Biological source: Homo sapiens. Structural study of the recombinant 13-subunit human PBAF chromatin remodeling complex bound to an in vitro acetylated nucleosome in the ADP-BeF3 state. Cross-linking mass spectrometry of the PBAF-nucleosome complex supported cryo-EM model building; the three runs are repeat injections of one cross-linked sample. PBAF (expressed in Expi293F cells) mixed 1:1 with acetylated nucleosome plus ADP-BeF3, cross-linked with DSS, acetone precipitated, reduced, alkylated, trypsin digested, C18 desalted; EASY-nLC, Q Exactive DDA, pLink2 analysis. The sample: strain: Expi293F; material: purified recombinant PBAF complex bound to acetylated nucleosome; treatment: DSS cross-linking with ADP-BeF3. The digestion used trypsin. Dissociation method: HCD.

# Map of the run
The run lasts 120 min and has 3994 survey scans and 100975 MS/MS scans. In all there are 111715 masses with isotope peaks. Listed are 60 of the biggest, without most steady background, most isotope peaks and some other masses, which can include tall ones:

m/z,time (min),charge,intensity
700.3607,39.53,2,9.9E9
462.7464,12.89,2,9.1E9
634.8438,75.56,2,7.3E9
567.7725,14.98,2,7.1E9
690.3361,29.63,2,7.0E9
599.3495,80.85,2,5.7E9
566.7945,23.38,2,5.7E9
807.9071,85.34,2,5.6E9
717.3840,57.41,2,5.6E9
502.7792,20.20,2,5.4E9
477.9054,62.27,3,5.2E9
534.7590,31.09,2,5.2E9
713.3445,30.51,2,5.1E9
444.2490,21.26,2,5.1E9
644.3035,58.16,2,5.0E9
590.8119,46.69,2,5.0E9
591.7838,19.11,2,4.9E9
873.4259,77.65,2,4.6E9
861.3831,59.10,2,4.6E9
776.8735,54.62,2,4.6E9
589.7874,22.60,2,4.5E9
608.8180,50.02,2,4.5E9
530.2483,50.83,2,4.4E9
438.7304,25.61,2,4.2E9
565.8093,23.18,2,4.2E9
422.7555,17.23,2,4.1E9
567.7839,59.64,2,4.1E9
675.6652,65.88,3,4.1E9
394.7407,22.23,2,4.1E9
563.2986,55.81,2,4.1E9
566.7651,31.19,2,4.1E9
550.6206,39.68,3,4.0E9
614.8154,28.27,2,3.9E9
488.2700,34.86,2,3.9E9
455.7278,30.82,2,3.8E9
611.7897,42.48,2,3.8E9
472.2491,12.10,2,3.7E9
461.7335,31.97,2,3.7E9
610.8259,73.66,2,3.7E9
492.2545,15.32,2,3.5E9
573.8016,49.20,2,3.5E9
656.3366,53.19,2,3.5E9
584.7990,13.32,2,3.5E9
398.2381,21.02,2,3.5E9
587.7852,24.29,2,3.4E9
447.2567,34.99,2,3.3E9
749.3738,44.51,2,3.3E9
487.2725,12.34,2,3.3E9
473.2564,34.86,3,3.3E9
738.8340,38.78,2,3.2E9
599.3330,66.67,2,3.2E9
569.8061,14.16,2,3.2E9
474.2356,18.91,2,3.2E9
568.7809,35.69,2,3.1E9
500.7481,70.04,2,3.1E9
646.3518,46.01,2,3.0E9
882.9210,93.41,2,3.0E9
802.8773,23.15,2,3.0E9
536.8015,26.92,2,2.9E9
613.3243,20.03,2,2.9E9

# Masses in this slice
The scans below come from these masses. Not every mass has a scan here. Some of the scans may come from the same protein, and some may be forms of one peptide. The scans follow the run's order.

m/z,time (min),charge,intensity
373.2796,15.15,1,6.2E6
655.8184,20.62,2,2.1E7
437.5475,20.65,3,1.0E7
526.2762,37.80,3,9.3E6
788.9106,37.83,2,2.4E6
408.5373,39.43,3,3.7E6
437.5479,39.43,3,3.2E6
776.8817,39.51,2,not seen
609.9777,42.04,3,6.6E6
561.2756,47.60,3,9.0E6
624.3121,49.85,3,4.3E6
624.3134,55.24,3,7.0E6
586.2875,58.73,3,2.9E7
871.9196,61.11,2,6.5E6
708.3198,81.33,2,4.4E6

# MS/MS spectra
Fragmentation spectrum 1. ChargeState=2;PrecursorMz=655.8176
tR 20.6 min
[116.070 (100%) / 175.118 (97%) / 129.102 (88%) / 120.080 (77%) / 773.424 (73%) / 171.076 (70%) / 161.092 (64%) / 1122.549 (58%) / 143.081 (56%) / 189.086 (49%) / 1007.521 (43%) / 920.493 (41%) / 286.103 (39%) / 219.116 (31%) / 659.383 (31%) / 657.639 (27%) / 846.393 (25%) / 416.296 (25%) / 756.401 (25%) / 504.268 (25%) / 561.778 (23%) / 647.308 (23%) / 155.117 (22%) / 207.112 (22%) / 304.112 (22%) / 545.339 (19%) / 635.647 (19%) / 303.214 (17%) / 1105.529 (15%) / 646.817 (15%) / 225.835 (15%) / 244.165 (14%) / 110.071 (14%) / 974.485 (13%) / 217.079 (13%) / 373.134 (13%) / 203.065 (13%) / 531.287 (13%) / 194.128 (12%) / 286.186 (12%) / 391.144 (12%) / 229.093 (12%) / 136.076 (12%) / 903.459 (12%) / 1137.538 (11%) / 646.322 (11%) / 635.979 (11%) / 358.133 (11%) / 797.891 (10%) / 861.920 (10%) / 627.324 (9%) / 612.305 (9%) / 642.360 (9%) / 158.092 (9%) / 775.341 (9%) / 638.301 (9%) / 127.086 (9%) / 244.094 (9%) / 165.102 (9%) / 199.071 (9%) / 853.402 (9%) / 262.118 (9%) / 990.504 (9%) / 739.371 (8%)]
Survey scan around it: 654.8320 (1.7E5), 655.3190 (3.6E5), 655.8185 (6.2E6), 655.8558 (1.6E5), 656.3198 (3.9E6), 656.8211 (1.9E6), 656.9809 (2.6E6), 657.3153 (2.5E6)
Rank 1: STDSFNNELKR
Conf.: 99%
Source protein: SWI/SNF-related matrix-associated actin-dependent regulator of chromatin subfamily E member 1 (SMARCE1, Q969G3)
Peak labels: imm F = 120.080, y1-NH3 = 158.092, a2 = 161.092, b2-H2O = 171.076, y1 = 175.118, b2 = 189.086, internal TD-H2O = 199.071, internal DS = 203.065, internal TD = 217.079, internal NN = 229.093, internal NE = 244.094, internal FN = 262.118, b3-H2O = 286.103, y2-NH3 = 286.186, y2 = 303.214, b3 = 304.112, internal NNE = 358.133, b4-H2O = 373.134, b4 = 391.144, y3 = 416.296, y8++ = 504.268, y4 = 545.339, y9++ = 561.778, y10++ = 612.305, y5-NH3 = 642.360, p-H2O++ = 646.817, p-NH3++ = 647.308, y5 = 659.383, y6-NH3 = 756.401, y6 = 773.424, y7-NH3 = 903.459, y7 = 920.493, y8-NH3 = 990.504, y8 = 1007.521, y9-NH3 = 1105.529, y9 = 1122.549

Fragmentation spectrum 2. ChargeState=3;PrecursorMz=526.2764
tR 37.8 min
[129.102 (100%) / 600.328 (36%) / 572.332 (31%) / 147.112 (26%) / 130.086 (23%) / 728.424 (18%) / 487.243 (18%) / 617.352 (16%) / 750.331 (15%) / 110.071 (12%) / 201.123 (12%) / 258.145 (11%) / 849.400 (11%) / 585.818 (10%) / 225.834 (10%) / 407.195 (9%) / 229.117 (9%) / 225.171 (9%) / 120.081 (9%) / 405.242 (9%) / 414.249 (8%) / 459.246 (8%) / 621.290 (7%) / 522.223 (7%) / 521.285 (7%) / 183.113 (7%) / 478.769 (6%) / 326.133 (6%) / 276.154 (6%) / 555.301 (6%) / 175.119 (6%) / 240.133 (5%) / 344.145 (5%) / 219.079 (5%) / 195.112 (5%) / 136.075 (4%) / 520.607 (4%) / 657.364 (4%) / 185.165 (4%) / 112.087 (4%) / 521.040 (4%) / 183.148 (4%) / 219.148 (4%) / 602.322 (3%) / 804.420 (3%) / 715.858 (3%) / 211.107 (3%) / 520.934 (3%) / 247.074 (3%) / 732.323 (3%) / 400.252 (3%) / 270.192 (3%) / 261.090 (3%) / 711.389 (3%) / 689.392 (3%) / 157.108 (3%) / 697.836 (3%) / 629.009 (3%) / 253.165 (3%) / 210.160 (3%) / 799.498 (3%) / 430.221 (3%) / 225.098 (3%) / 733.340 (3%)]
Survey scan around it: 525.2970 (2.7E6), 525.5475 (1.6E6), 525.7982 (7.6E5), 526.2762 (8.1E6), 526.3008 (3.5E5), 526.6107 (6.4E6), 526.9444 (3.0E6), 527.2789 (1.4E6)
Rank 1: RLC[Carbamidomethyl]GLKVEVDMEK
Conf.: 99%
Source protein: SWI/SNF-related matrix-associated actin-dependent regulator of chromatin subfamily E member 1 (SMARCE1, Q969G3)
Peak labels: imm R-NH3 = 112.087, y1-H2O = 129.102, y1-NH3 = 130.086, y1 = 147.112, internal VE-CO = 201.123, internal VE-H2O = 211.107, internal DM-CO = 219.079, internal VE = 229.117, internal DM = 247.074, b2-NH3 = 253.165, y2-H2O = 258.145, internal ME = 261.090, b2 = 270.192, y2 = 276.154, internal EVD-H2O = 326.133, internal EVD = 344.145, b7-H2O++ = 405.242, y3 = 407.195, b7++ = 414.249, b3 = 430.221, a4 = 459.246, b8++ = 478.769, b4 = 487.243, y4 = 522.223, a5 = 572.332, b10++ = 585.818, b5 = 600.328, y5 = 621.290, b6-NH3 = 711.389, b12++ = 715.858, b6 = 728.424, y6-H2O = 732.323, y6 = 750.331, y7 = 849.400

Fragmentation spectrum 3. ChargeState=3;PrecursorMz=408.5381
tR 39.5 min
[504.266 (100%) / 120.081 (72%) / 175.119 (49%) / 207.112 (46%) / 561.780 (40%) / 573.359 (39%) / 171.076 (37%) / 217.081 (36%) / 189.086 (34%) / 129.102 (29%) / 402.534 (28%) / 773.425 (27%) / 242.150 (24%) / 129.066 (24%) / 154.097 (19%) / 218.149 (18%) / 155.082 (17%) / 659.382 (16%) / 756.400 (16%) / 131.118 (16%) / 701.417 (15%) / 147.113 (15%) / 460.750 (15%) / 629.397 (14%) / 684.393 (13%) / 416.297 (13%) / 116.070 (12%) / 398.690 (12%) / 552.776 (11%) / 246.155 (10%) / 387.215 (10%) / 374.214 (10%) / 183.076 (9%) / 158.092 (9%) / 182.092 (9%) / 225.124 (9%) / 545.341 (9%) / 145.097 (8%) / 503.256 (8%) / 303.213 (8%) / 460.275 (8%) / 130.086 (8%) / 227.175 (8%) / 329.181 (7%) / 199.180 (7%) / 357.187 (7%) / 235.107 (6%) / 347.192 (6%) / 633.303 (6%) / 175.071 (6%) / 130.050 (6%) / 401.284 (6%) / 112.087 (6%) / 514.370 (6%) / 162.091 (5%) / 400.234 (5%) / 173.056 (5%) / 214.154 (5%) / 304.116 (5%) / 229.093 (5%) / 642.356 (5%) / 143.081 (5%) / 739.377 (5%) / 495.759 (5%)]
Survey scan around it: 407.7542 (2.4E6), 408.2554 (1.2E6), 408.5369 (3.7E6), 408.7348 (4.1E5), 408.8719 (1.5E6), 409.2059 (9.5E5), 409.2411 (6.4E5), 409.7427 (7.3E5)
Relative to scan 1, the neutral mass is about 87.03 Da lighter. Shared peaks include that scan's y1, y2, y3, y4, y5, y6, y8++ and y9++. Moved by the same mass: scan 1's b3 to 217.081 (b2 here), b4 to 304.116 (b3 here).
Rank 1: TDSFNNELKR
Conf.: 99%
Source protein: SWI/SNF-related matrix-associated actin-dependent regulator of chromatin subfamily E member 1 (SMARCE1, Q969G3)
Peak labels: imm R-NH3 = 112.087, imm F = 120.081, y1-NH3 = 158.092, y1 = 175.119, a2 = 189.086, internal SF-CO = 207.112, b2 = 217.081, internal NN = 229.093, internal SF = 235.107, y2 = 303.213, b3 = 304.116, y6++ = 387.215, p-H2O+++ = 402.534, y3 = 416.297, y7++ = 460.750, y8++ = 504.266, y4 = 545.341, y9-H2O++ = 552.776, y9++ = 561.780, y5-NH3 = 642.356, y5 = 659.382, y6-NH3 = 756.400, y6 = 773.425

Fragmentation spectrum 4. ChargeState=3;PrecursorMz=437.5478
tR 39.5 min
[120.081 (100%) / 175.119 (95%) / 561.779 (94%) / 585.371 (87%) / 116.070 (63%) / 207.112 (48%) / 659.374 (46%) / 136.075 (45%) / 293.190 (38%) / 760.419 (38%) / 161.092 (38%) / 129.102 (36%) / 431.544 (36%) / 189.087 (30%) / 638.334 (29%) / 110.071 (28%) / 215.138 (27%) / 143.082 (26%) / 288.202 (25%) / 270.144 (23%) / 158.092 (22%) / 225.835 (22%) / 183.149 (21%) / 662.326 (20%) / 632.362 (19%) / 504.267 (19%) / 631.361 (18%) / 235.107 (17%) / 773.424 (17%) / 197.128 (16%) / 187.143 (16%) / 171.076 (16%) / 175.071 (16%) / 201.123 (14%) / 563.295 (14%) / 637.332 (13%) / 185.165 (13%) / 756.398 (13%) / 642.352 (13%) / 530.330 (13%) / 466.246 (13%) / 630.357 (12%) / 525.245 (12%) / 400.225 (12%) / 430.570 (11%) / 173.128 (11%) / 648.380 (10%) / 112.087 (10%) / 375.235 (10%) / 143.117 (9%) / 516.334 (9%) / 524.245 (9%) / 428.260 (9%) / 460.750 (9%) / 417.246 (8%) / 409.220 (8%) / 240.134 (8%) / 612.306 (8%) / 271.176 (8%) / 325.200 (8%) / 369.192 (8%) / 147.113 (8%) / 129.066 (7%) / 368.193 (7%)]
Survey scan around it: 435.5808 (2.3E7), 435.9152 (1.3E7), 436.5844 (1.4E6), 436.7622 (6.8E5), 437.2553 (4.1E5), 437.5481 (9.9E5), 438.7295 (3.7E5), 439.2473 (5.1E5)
The same neutral mass as scan 1, in a different charge state, but 19 min later. Shared peaks include that scan's b2, y1, y6, y8++, y9++ and y10++.
Rank 1: STDSFNNELKR
Conf.: 98%
Source protein: SWI/SNF-related matrix-associated actin-dependent regulator of chromatin subfamily E member 1 (SMARCE1, Q969G3)
Peak labels: imm R-NH3 = 112.087, imm F = 120.081, y1-NH3 = 158.092, a2 = 161.092, b2-H2O = 171.076, y1 = 175.119, b2 = 189.087, p-H2O+++ = 431.544, y7++ = 460.750, y8++ = 504.267, y9++ = 561.779, y10++ = 612.306, y5-NH3 = 642.352, y6-NH3 = 756.398, y6 = 773.424

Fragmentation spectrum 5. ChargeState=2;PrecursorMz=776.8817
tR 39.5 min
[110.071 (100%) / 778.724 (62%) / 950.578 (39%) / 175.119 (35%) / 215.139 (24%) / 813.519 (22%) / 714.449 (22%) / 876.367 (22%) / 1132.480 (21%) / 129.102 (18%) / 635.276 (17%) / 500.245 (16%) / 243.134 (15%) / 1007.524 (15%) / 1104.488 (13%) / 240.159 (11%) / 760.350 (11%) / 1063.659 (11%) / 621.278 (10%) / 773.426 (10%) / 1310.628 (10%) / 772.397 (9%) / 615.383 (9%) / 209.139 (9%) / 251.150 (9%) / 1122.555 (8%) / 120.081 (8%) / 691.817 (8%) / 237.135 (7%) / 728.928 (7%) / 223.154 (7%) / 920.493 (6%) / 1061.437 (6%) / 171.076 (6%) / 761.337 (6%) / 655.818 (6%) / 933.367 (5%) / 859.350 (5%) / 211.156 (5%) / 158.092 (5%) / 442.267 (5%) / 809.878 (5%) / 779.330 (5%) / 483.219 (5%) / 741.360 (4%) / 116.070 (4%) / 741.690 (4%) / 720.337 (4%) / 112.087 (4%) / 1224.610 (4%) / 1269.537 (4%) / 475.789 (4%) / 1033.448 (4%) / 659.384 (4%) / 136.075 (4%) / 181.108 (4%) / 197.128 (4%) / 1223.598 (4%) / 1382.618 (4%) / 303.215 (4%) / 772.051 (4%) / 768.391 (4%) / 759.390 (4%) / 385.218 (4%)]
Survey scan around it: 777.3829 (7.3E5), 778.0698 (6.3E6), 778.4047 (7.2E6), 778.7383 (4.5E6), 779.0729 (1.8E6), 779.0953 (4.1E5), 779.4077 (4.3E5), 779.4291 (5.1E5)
Relative to scan 1, the neutral mass is about 242.13 Da heavier. The peaks in common include that scan's y1, y2, y5, y6, y7, y8 and y9.
Rank 1: LESTDSFNNELKR
Conf.: 99%
Source protein: SWI/SNF-related matrix-associated actin-dependent regulator of chromatin subfamily E member 1 (SMARCE1, Q969G3)
Peak labels: imm R-NH3 = 112.087, imm F = 120.081, y1-NH3 = 158.092, y1 = 175.119, a2 = 215.139, b2 = 243.134, y2 = 303.215, y11++ = 655.818, y5 = 659.384, y12++ = 720.337, y6 = 773.426, b8-H2O = 876.367, y7 = 920.493, y8 = 1007.524, y9 = 1122.555, y10 = 1223.598, y10 iso1 = 1224.610, y11 = 1310.628

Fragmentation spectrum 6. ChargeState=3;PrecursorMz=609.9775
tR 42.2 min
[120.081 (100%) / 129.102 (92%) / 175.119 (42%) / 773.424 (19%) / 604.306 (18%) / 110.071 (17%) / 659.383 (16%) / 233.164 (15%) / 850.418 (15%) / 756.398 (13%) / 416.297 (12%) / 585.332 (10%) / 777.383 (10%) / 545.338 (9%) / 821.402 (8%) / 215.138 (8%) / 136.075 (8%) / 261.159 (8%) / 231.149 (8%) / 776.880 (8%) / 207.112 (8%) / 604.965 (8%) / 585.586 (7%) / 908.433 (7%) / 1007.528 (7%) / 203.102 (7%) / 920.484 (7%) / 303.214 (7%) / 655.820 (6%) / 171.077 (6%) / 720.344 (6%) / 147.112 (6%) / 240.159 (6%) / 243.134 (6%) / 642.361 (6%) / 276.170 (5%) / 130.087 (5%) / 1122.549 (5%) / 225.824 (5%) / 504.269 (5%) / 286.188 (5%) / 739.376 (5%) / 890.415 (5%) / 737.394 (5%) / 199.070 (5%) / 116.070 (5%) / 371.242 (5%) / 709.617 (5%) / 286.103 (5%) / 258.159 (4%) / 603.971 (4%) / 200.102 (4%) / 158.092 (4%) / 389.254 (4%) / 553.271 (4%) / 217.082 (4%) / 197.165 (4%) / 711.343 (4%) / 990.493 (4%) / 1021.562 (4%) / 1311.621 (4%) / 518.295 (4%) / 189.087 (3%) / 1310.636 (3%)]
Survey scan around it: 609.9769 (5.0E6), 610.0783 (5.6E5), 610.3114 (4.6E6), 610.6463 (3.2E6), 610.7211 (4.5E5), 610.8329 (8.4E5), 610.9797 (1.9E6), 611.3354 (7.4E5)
Compared with scan 5, this peptide measures about 275.16 Da heavier. The peaks in common include that scan's y5, y6, y7, y8, y9, y11, y11++ and y12++. Shifted by that mass: that scan's b2 to 518.295 (b4 here).
Rank 1: KFLESTDSFNNELKR
Conf.: 99%
Source protein: SWI/SNF-related matrix-associated actin-dependent regulator of chromatin subfamily E member 1 (SMARCE1, Q969G3)
Peak labels: imm F = 120.081, y1-NH3 = 158.092, internal ST-H2O = 171.077, y1 = 175.119, internal ST = 189.087, internal ES-H2O = 199.070, internal LE-CO = 215.138, internal ES = 217.082, internal FL-CO = 233.164, internal LE = 243.134, b2-H2O = 258.159, internal FL = 261.159, b2 = 276.170, y2-NH3 = 286.188, y2 = 303.214, b3-H2O = 371.242, b3 = 389.254, y3 = 416.297, y8++ = 504.269, b4 = 518.295, y4 = 545.338, y9-NH3++ = 553.271, p-H2O+++ = 603.971, p-NH3+++ = 604.306, y5-NH3 = 642.361, y11++ = 655.820, y5 = 659.383, y12-H2O++ = 711.343, y12++ = 720.344, y6-NH3 = 756.398, y6 = 773.424, y13++ = 776.880, y13++ iso1 = 777.383, b7 = 821.402, y14++ = 850.418, b8-H2O = 890.415, b8 = 908.433, y7 = 920.484, y8-NH3 = 990.493, y8 = 1007.528, y9 = 1122.549, y11 = 1310.636

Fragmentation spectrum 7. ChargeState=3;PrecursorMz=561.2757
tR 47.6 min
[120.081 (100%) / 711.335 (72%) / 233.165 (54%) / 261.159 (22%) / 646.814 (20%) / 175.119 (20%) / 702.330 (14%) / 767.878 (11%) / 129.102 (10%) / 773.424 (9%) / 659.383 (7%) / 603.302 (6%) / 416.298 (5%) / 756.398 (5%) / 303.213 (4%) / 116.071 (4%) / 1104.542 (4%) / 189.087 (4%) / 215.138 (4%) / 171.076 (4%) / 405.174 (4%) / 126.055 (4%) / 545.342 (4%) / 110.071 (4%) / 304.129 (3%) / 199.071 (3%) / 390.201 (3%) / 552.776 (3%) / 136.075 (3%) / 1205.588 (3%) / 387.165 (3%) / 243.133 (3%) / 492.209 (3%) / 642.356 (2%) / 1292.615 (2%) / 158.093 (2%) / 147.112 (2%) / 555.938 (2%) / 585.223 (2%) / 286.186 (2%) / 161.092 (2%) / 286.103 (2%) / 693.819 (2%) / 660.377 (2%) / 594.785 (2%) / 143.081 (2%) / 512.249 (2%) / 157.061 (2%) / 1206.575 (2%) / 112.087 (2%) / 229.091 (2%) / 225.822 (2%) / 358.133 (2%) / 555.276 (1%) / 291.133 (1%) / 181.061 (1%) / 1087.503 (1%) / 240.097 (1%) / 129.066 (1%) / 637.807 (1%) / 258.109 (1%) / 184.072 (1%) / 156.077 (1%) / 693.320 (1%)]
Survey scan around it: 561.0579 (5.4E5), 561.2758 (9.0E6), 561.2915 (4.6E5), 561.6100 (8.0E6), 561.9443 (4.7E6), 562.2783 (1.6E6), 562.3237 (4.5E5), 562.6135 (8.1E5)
Rank 1: FLESTDS[Dehydrated]FNNELKR
Conf.: 45%
Competing matches: FLESTD[Dehydrated]SFNNELKR (prob. 40%)
Positional isomers that this scan does not fully resolve.
Source protein: SWI/SNF-related matrix-associated actin-dependent regulator of chromatin subfamily E member 1 (SMARCE1, Q969G3)
Peak labels (top candidate): imm R-NH3 = 112.087, imm F = 120.081, y1-NH3 = 158.093, internal ST-CO = 161.092, internal ST-H2O = 171.076, y1 = 175.119, internal ST = 189.087, internal LE-CO = 215.138, internal NN = 229.091, a2 = 233.165, internal LE = 243.133, b2 = 261.159, internal TDS[Dehydrated] = 286.103, y2-NH3 = 286.186, y2 = 303.213, internal NNE = 358.133, b3 = 390.201, y3 = 416.298, y4 = 545.342, y9++ = 552.776, p-H2O+++ = 555.276, y10-NH3++ = 594.785, y10++ = 603.302, y11-H2O++ = 637.807, y5-NH3 = 642.356, y11++ = 646.814, y5 = 659.383, y12-H2O++ = 702.330, y12++ = 711.335, y6-NH3 = 756.398, y13++ = 767.878, y6 = 773.424, y9 = 1104.542, y10 = 1205.588, y11 = 1292.615

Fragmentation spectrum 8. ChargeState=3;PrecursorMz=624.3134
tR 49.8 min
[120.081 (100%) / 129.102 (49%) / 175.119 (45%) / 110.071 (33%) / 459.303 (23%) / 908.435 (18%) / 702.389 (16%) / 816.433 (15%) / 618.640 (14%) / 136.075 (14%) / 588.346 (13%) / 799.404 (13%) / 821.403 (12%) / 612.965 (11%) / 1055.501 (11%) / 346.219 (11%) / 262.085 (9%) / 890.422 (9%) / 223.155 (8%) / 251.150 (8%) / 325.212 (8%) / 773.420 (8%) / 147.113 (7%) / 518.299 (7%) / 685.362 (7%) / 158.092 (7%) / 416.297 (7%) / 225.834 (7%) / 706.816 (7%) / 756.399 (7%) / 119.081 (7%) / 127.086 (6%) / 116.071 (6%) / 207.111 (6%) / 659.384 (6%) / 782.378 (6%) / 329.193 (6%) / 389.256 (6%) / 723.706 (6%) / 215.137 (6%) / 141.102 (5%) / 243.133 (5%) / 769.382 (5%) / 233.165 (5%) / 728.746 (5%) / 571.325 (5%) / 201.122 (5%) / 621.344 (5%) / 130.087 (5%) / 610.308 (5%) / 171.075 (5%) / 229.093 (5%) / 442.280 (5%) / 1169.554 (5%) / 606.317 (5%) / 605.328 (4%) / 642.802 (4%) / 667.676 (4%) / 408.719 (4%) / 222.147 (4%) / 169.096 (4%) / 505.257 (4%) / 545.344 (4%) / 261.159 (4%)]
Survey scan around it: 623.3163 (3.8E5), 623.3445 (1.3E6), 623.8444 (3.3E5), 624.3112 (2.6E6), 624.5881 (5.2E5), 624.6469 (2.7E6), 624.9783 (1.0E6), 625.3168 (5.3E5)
Relative to scan 6, this peptide measures about 43.01 Da heavier. Shared peaks include that scan's b3, b4, b7, b8 and y1. Shifted by that mass: that scan's y2 to 346.219, y3 to 459.303, y4 to 588.346, y5 to 702.389, y6 to 816.433.
Rank 1: KFLESTDSFNNELK[Carbamyl]R
Conf.: 90%
Source protein: SWI/SNF-related matrix-associated actin-dependent regulator of chromatin subfamily E member 1 (SMARCE1, Q969G3)
Peak labels: imm F = 120.081, y1-NH3 = 158.092, y1 = 175.119, internal LE-CO = 215.137, internal NN = 229.093, internal FL-CO = 233.165, internal LE = 243.133, internal FL = 261.159, y2-NH3 = 329.193, y2 = 346.219, b3 = 389.256, y6++ = 408.719, y3-NH3 = 442.280, y3 = 459.303, b4 = 518.299, y4-NH3 = 571.325, y4 = 588.346, b5 = 605.328, p-NH3+++ = 618.640, y5-NH3 = 685.362, y5 = 702.389, b12++ = 706.816, y6-NH3 = 799.404, y6 = 816.433, b7 = 821.403, b8-H2O = 890.422, b8 = 908.435, b9 = 1055.501, b10 = 1169.554

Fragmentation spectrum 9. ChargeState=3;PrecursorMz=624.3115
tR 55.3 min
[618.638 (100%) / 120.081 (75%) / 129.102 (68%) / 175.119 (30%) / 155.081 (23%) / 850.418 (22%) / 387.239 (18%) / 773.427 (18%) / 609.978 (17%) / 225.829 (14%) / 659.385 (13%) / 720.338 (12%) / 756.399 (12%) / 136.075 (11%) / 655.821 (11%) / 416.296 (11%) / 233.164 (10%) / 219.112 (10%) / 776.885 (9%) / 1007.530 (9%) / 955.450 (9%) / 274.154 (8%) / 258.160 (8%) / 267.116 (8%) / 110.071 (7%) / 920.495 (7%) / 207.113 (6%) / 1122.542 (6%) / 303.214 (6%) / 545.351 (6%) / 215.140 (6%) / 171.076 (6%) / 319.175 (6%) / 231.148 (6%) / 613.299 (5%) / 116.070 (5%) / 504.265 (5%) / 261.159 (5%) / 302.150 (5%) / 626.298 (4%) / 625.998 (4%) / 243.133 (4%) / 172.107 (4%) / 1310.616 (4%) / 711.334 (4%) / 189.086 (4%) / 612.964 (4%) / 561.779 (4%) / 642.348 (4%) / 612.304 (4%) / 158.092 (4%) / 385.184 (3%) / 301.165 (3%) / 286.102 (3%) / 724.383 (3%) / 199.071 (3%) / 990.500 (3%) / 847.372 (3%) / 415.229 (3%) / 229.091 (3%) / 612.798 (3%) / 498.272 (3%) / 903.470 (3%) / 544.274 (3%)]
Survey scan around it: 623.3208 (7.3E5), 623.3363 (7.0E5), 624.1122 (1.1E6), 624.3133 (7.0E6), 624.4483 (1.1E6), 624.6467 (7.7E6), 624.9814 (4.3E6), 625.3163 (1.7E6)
Relative to scan 6, the neutral mass is about 43.00 Da heavier. Recurring here: that scan's y8, y8++, y9, y11, y11++, y12++, y13++ and y14++. Shifted by that mass: scan 6's b2 to 319.175.
Rank 1: [Carbamyl]-KFLESTDSFNNELKR
Conf.: 90%
Source protein: SWI/SNF-related matrix-associated actin-dependent regulator of chromatin subfamily E member 1 (SMARCE1, Q969G3)
Peak labels: imm F = 120.081, y1-NH3 = 158.092, internal ST-H2O = 171.076, b1 = 172.107, y1 = 175.119, internal ST = 189.086, internal LE-CO = 215.140, internal FL-CO = 233.164, internal LE = 243.133, internal FL = 261.159, b2-H2O = 301.165, b2-NH3 = 302.150, y2 = 303.214, b2 = 319.175, b3-NH3 = 415.229, y3 = 416.296, y8++ = 504.265, b4-NH3 = 544.274, y4 = 545.351, y9++ = 561.779, y10++ = 612.304, p-NH3+++ = 618.638, y5-NH3 = 642.348, y11++ = 655.821, y5 = 659.385, y12-H2O++ = 711.334, y12++ = 720.338, y6-NH3 = 756.399, y6 = 773.427, y13++ = 776.885, b7-NH3 = 847.372, y14++ = 850.418, y7-NH3 = 903.470, y7 = 920.495, y8-NH3 = 990.500, y8 = 1007.530, y9 = 1122.542, y11 = 1310.616

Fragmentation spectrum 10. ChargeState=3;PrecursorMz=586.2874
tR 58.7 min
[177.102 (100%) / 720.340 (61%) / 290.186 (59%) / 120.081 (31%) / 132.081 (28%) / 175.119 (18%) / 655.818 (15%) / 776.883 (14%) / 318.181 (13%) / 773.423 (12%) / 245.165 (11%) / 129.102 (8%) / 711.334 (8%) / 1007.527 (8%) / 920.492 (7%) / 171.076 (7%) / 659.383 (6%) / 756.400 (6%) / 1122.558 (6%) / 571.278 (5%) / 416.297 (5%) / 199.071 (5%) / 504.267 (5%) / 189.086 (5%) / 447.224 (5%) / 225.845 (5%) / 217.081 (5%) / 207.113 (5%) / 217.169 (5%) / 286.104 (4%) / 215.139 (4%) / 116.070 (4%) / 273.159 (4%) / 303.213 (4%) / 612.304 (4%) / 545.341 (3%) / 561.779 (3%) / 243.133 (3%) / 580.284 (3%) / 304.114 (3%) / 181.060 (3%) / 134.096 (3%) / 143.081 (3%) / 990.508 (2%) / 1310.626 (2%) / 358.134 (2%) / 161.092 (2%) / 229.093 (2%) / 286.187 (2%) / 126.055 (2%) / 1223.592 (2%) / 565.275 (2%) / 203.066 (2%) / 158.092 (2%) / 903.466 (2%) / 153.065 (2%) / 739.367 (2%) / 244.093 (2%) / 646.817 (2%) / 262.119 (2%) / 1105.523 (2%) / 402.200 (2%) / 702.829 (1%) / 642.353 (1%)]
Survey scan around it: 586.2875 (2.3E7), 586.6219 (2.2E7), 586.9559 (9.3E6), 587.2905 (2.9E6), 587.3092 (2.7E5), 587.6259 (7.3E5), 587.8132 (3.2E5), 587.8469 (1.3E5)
Compared with scan 6, this peptide measures about 71.07 Da lighter. The peaks in common include that scan's y7, y8, y8++, y9, y11, y11++, y12++ and y13++. Shifted by that mass: that scan's b3 to 318.181 (b2 here), b4 to 447.224 (b3 here).
Rank 1: [Carbamidomethyl]-FLESTDSFNNELKR
Conf.: 85%
Source protein: SWI/SNF-related matrix-associated actin-dependent regulator of chromatin subfamily E member 1 (SMARCE1, Q969G3)
Peak labels: imm F = 120.081, y1-NH3 = 158.092, internal ST-CO = 161.092, internal ST-H2O = 171.076, y1 = 175.119, a1 = 177.102, internal ST = 189.086, internal ES-H2O = 199.071, internal DS = 203.066, internal LE-CO = 215.139, internal ES = 217.081, internal NN = 229.093, internal LE = 243.133, internal NE = 244.093, internal FN = 262.119, internal STD-H2O = 286.104, y2-NH3 = 286.187, a2 = 290.186, y2 = 303.213, internal STD = 304.114, b2 = 318.181, internal NNE = 358.134, y3 = 416.297, b3 = 447.224, y8++ = 504.267, y4 = 545.341, y9++ = 561.779, p-H2O+++ = 580.284, y10++ = 612.304, y5-NH3 = 642.353, y11-H2O++ = 646.817, y11++ = 655.818, y5 = 659.383, y12-H2O++ = 711.334, y12++ = 720.340, y6-NH3 = 756.400, y6 = 773.423, y13++ = 776.883, y7-NH3 = 903.466, y7 = 920.492, y8 = 1007.527, y9-NH3 = 1105.523, y9 = 1122.558, y10 = 1223.592, y11 = 1310.626

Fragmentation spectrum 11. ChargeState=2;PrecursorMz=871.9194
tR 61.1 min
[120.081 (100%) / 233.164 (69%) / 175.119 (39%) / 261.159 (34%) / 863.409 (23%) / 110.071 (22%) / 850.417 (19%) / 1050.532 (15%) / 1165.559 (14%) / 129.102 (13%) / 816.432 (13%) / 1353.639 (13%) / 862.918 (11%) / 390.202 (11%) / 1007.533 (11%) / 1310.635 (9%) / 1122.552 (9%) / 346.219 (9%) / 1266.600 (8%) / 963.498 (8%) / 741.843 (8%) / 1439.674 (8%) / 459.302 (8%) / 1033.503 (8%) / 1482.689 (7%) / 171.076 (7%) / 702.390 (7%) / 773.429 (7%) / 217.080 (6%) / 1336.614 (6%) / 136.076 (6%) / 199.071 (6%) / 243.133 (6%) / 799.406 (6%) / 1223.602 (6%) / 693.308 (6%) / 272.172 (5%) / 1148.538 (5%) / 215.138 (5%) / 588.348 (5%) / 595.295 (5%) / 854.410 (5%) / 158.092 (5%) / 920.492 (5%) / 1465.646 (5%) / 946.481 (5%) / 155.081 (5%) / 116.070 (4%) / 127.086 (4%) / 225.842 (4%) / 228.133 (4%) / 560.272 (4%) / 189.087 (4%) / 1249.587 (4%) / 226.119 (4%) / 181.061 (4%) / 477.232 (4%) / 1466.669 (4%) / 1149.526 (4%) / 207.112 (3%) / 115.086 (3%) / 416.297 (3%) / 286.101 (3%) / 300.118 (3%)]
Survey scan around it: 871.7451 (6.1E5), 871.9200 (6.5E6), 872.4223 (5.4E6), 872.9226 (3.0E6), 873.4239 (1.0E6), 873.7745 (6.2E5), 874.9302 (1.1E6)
Relative to scan 8, this peptide measures about 128.09 Da lighter. Recurring here: scan 8's y1, y2, y3, y4, y5 and y6. Moved by the same mass: scan 8's b3 to 261.159 (b2 here), b4 to 390.202 (b3 here), b5 to 477.232 (b4 here), b7 to 693.308 (b6 here).
Rank 1: FLESTDSFNNELK[Carbamyl]R
Conf.: 85%
Source protein: SWI/SNF-related matrix-associated actin-dependent regulator of chromatin subfamily E member 1 (SMARCE1, Q969G3)
Peak labels: imm F = 120.081, y1-NH3 = 158.092, internal ST-H2O = 171.076, y1 = 175.119, internal ST = 189.087, internal ES-H2O = 199.071, internal LE-CO = 215.138, internal ES = 217.080, a2 = 233.164, internal LE = 243.133, b2 = 261.159, y2 = 346.219, b3 = 390.202, y3 = 459.302, b4 = 477.232, b5-H2O = 560.272, y4 = 588.348, b6 = 693.308, y5 = 702.390, y12++ = 741.843, y6-NH3 = 799.406, y6 = 816.432, p-H2O++ = 862.918, p-NH3++ = 863.409, y7-NH3 = 946.481, y7 = 963.498, y8-NH3 = 1033.503, y8 = 1050.532, y9-NH3 = 1148.538, y9 = 1165.559, y10-NH3 = 1249.587, y10 = 1266.600, y11-NH3 = 1336.614, y11 = 1353.639, y12-NH3 = 1465.646, y12 = 1482.689

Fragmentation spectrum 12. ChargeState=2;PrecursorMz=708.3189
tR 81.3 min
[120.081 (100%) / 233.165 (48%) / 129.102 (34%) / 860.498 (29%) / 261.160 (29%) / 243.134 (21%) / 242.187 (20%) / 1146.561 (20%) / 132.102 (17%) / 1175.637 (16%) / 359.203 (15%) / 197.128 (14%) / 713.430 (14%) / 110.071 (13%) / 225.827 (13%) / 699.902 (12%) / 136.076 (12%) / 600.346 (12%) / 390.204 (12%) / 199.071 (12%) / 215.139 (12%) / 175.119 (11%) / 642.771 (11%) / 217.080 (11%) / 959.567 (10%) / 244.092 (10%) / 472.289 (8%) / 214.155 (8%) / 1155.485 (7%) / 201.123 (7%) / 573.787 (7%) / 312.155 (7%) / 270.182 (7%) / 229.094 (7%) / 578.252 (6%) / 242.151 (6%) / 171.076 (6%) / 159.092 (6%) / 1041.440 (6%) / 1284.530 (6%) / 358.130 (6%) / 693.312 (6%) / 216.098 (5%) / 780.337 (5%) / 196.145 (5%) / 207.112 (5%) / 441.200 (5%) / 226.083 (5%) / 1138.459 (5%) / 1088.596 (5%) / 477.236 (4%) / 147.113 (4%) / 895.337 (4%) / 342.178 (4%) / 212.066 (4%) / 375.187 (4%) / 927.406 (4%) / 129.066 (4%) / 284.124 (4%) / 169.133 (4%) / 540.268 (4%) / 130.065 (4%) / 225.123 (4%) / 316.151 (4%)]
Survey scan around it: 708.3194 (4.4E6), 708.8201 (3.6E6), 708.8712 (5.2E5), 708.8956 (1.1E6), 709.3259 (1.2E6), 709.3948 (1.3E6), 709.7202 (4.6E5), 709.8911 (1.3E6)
Relative to scan 11, this peptide measures about 327.20 Da lighter. Recurring here: scan 11's b2, b3, b4 and b6. Moved by the same mass: that scan's y3 to 132.102 (y1 here), y5 to 375.187 (y3 here).
Rank 1: FLESTDSFNNEL
Conf.: 99%
Source protein: SWI/SNF-related matrix-associated actin-dependent regulator of chromatin subfamily E member 1 (SMARCE1, Q969G3)
Peak labels: imm F = 120.081, y1 = 132.102, a2 = 233.165, y2-H2O = 243.134, b2 = 261.160, y3 = 375.187, b3 = 390.204, b4 = 477.236, b6 = 693.312, b7 = 780.337, b8 = 927.406, b9 = 1041.440, b10-NH3 = 1138.459, b10 = 1155.485, b11 = 1284.530

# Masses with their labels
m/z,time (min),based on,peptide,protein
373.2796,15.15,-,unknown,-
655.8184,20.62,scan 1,STDSFNNELKR,SMARCE1
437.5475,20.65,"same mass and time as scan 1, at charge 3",STDSFNNELKR,SMARCE1
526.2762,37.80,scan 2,RLC[Carbamidomethyl]GLKVEVDMEK,SMARCE1
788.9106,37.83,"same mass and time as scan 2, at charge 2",RLC[Carbamidomethyl]GLKVEVDMEK,SMARCE1
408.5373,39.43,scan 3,TDSFNNELKR,SMARCE1
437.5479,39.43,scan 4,STDSFNNELKR,SMARCE1
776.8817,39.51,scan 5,LESTDSFNNELKR,SMARCE1
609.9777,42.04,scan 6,KFLESTDSFNNELKR,SMARCE1
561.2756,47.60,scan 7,FLESTDS[Dehydrated]FNNELKR (site uncertain),SMARCE1
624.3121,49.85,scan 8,KFLESTDSFNNELK[Carbamyl]R,SMARCE1
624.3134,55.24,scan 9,[Carbamyl]-KFLESTDSFNNELKR,SMARCE1
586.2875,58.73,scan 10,[Carbamidomethyl]-FLESTDSFNNELKR,SMARCE1
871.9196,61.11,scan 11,FLESTDSFNNELK[Carbamyl]R,SMARCE1
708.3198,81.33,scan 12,FLESTDSFNNEL,SMARCE1

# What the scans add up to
- Scans 1, 2, 3, 4, 5, 6, 7, 8, 9, 10, 11 and 12: 7 peptides of SWI/SNF-related matrix-associated actin-dependent regulator of chromatin subfamily E member 1 (SMARCE1, Q969G3). These scans cover residues 258-284 of its 411 residues.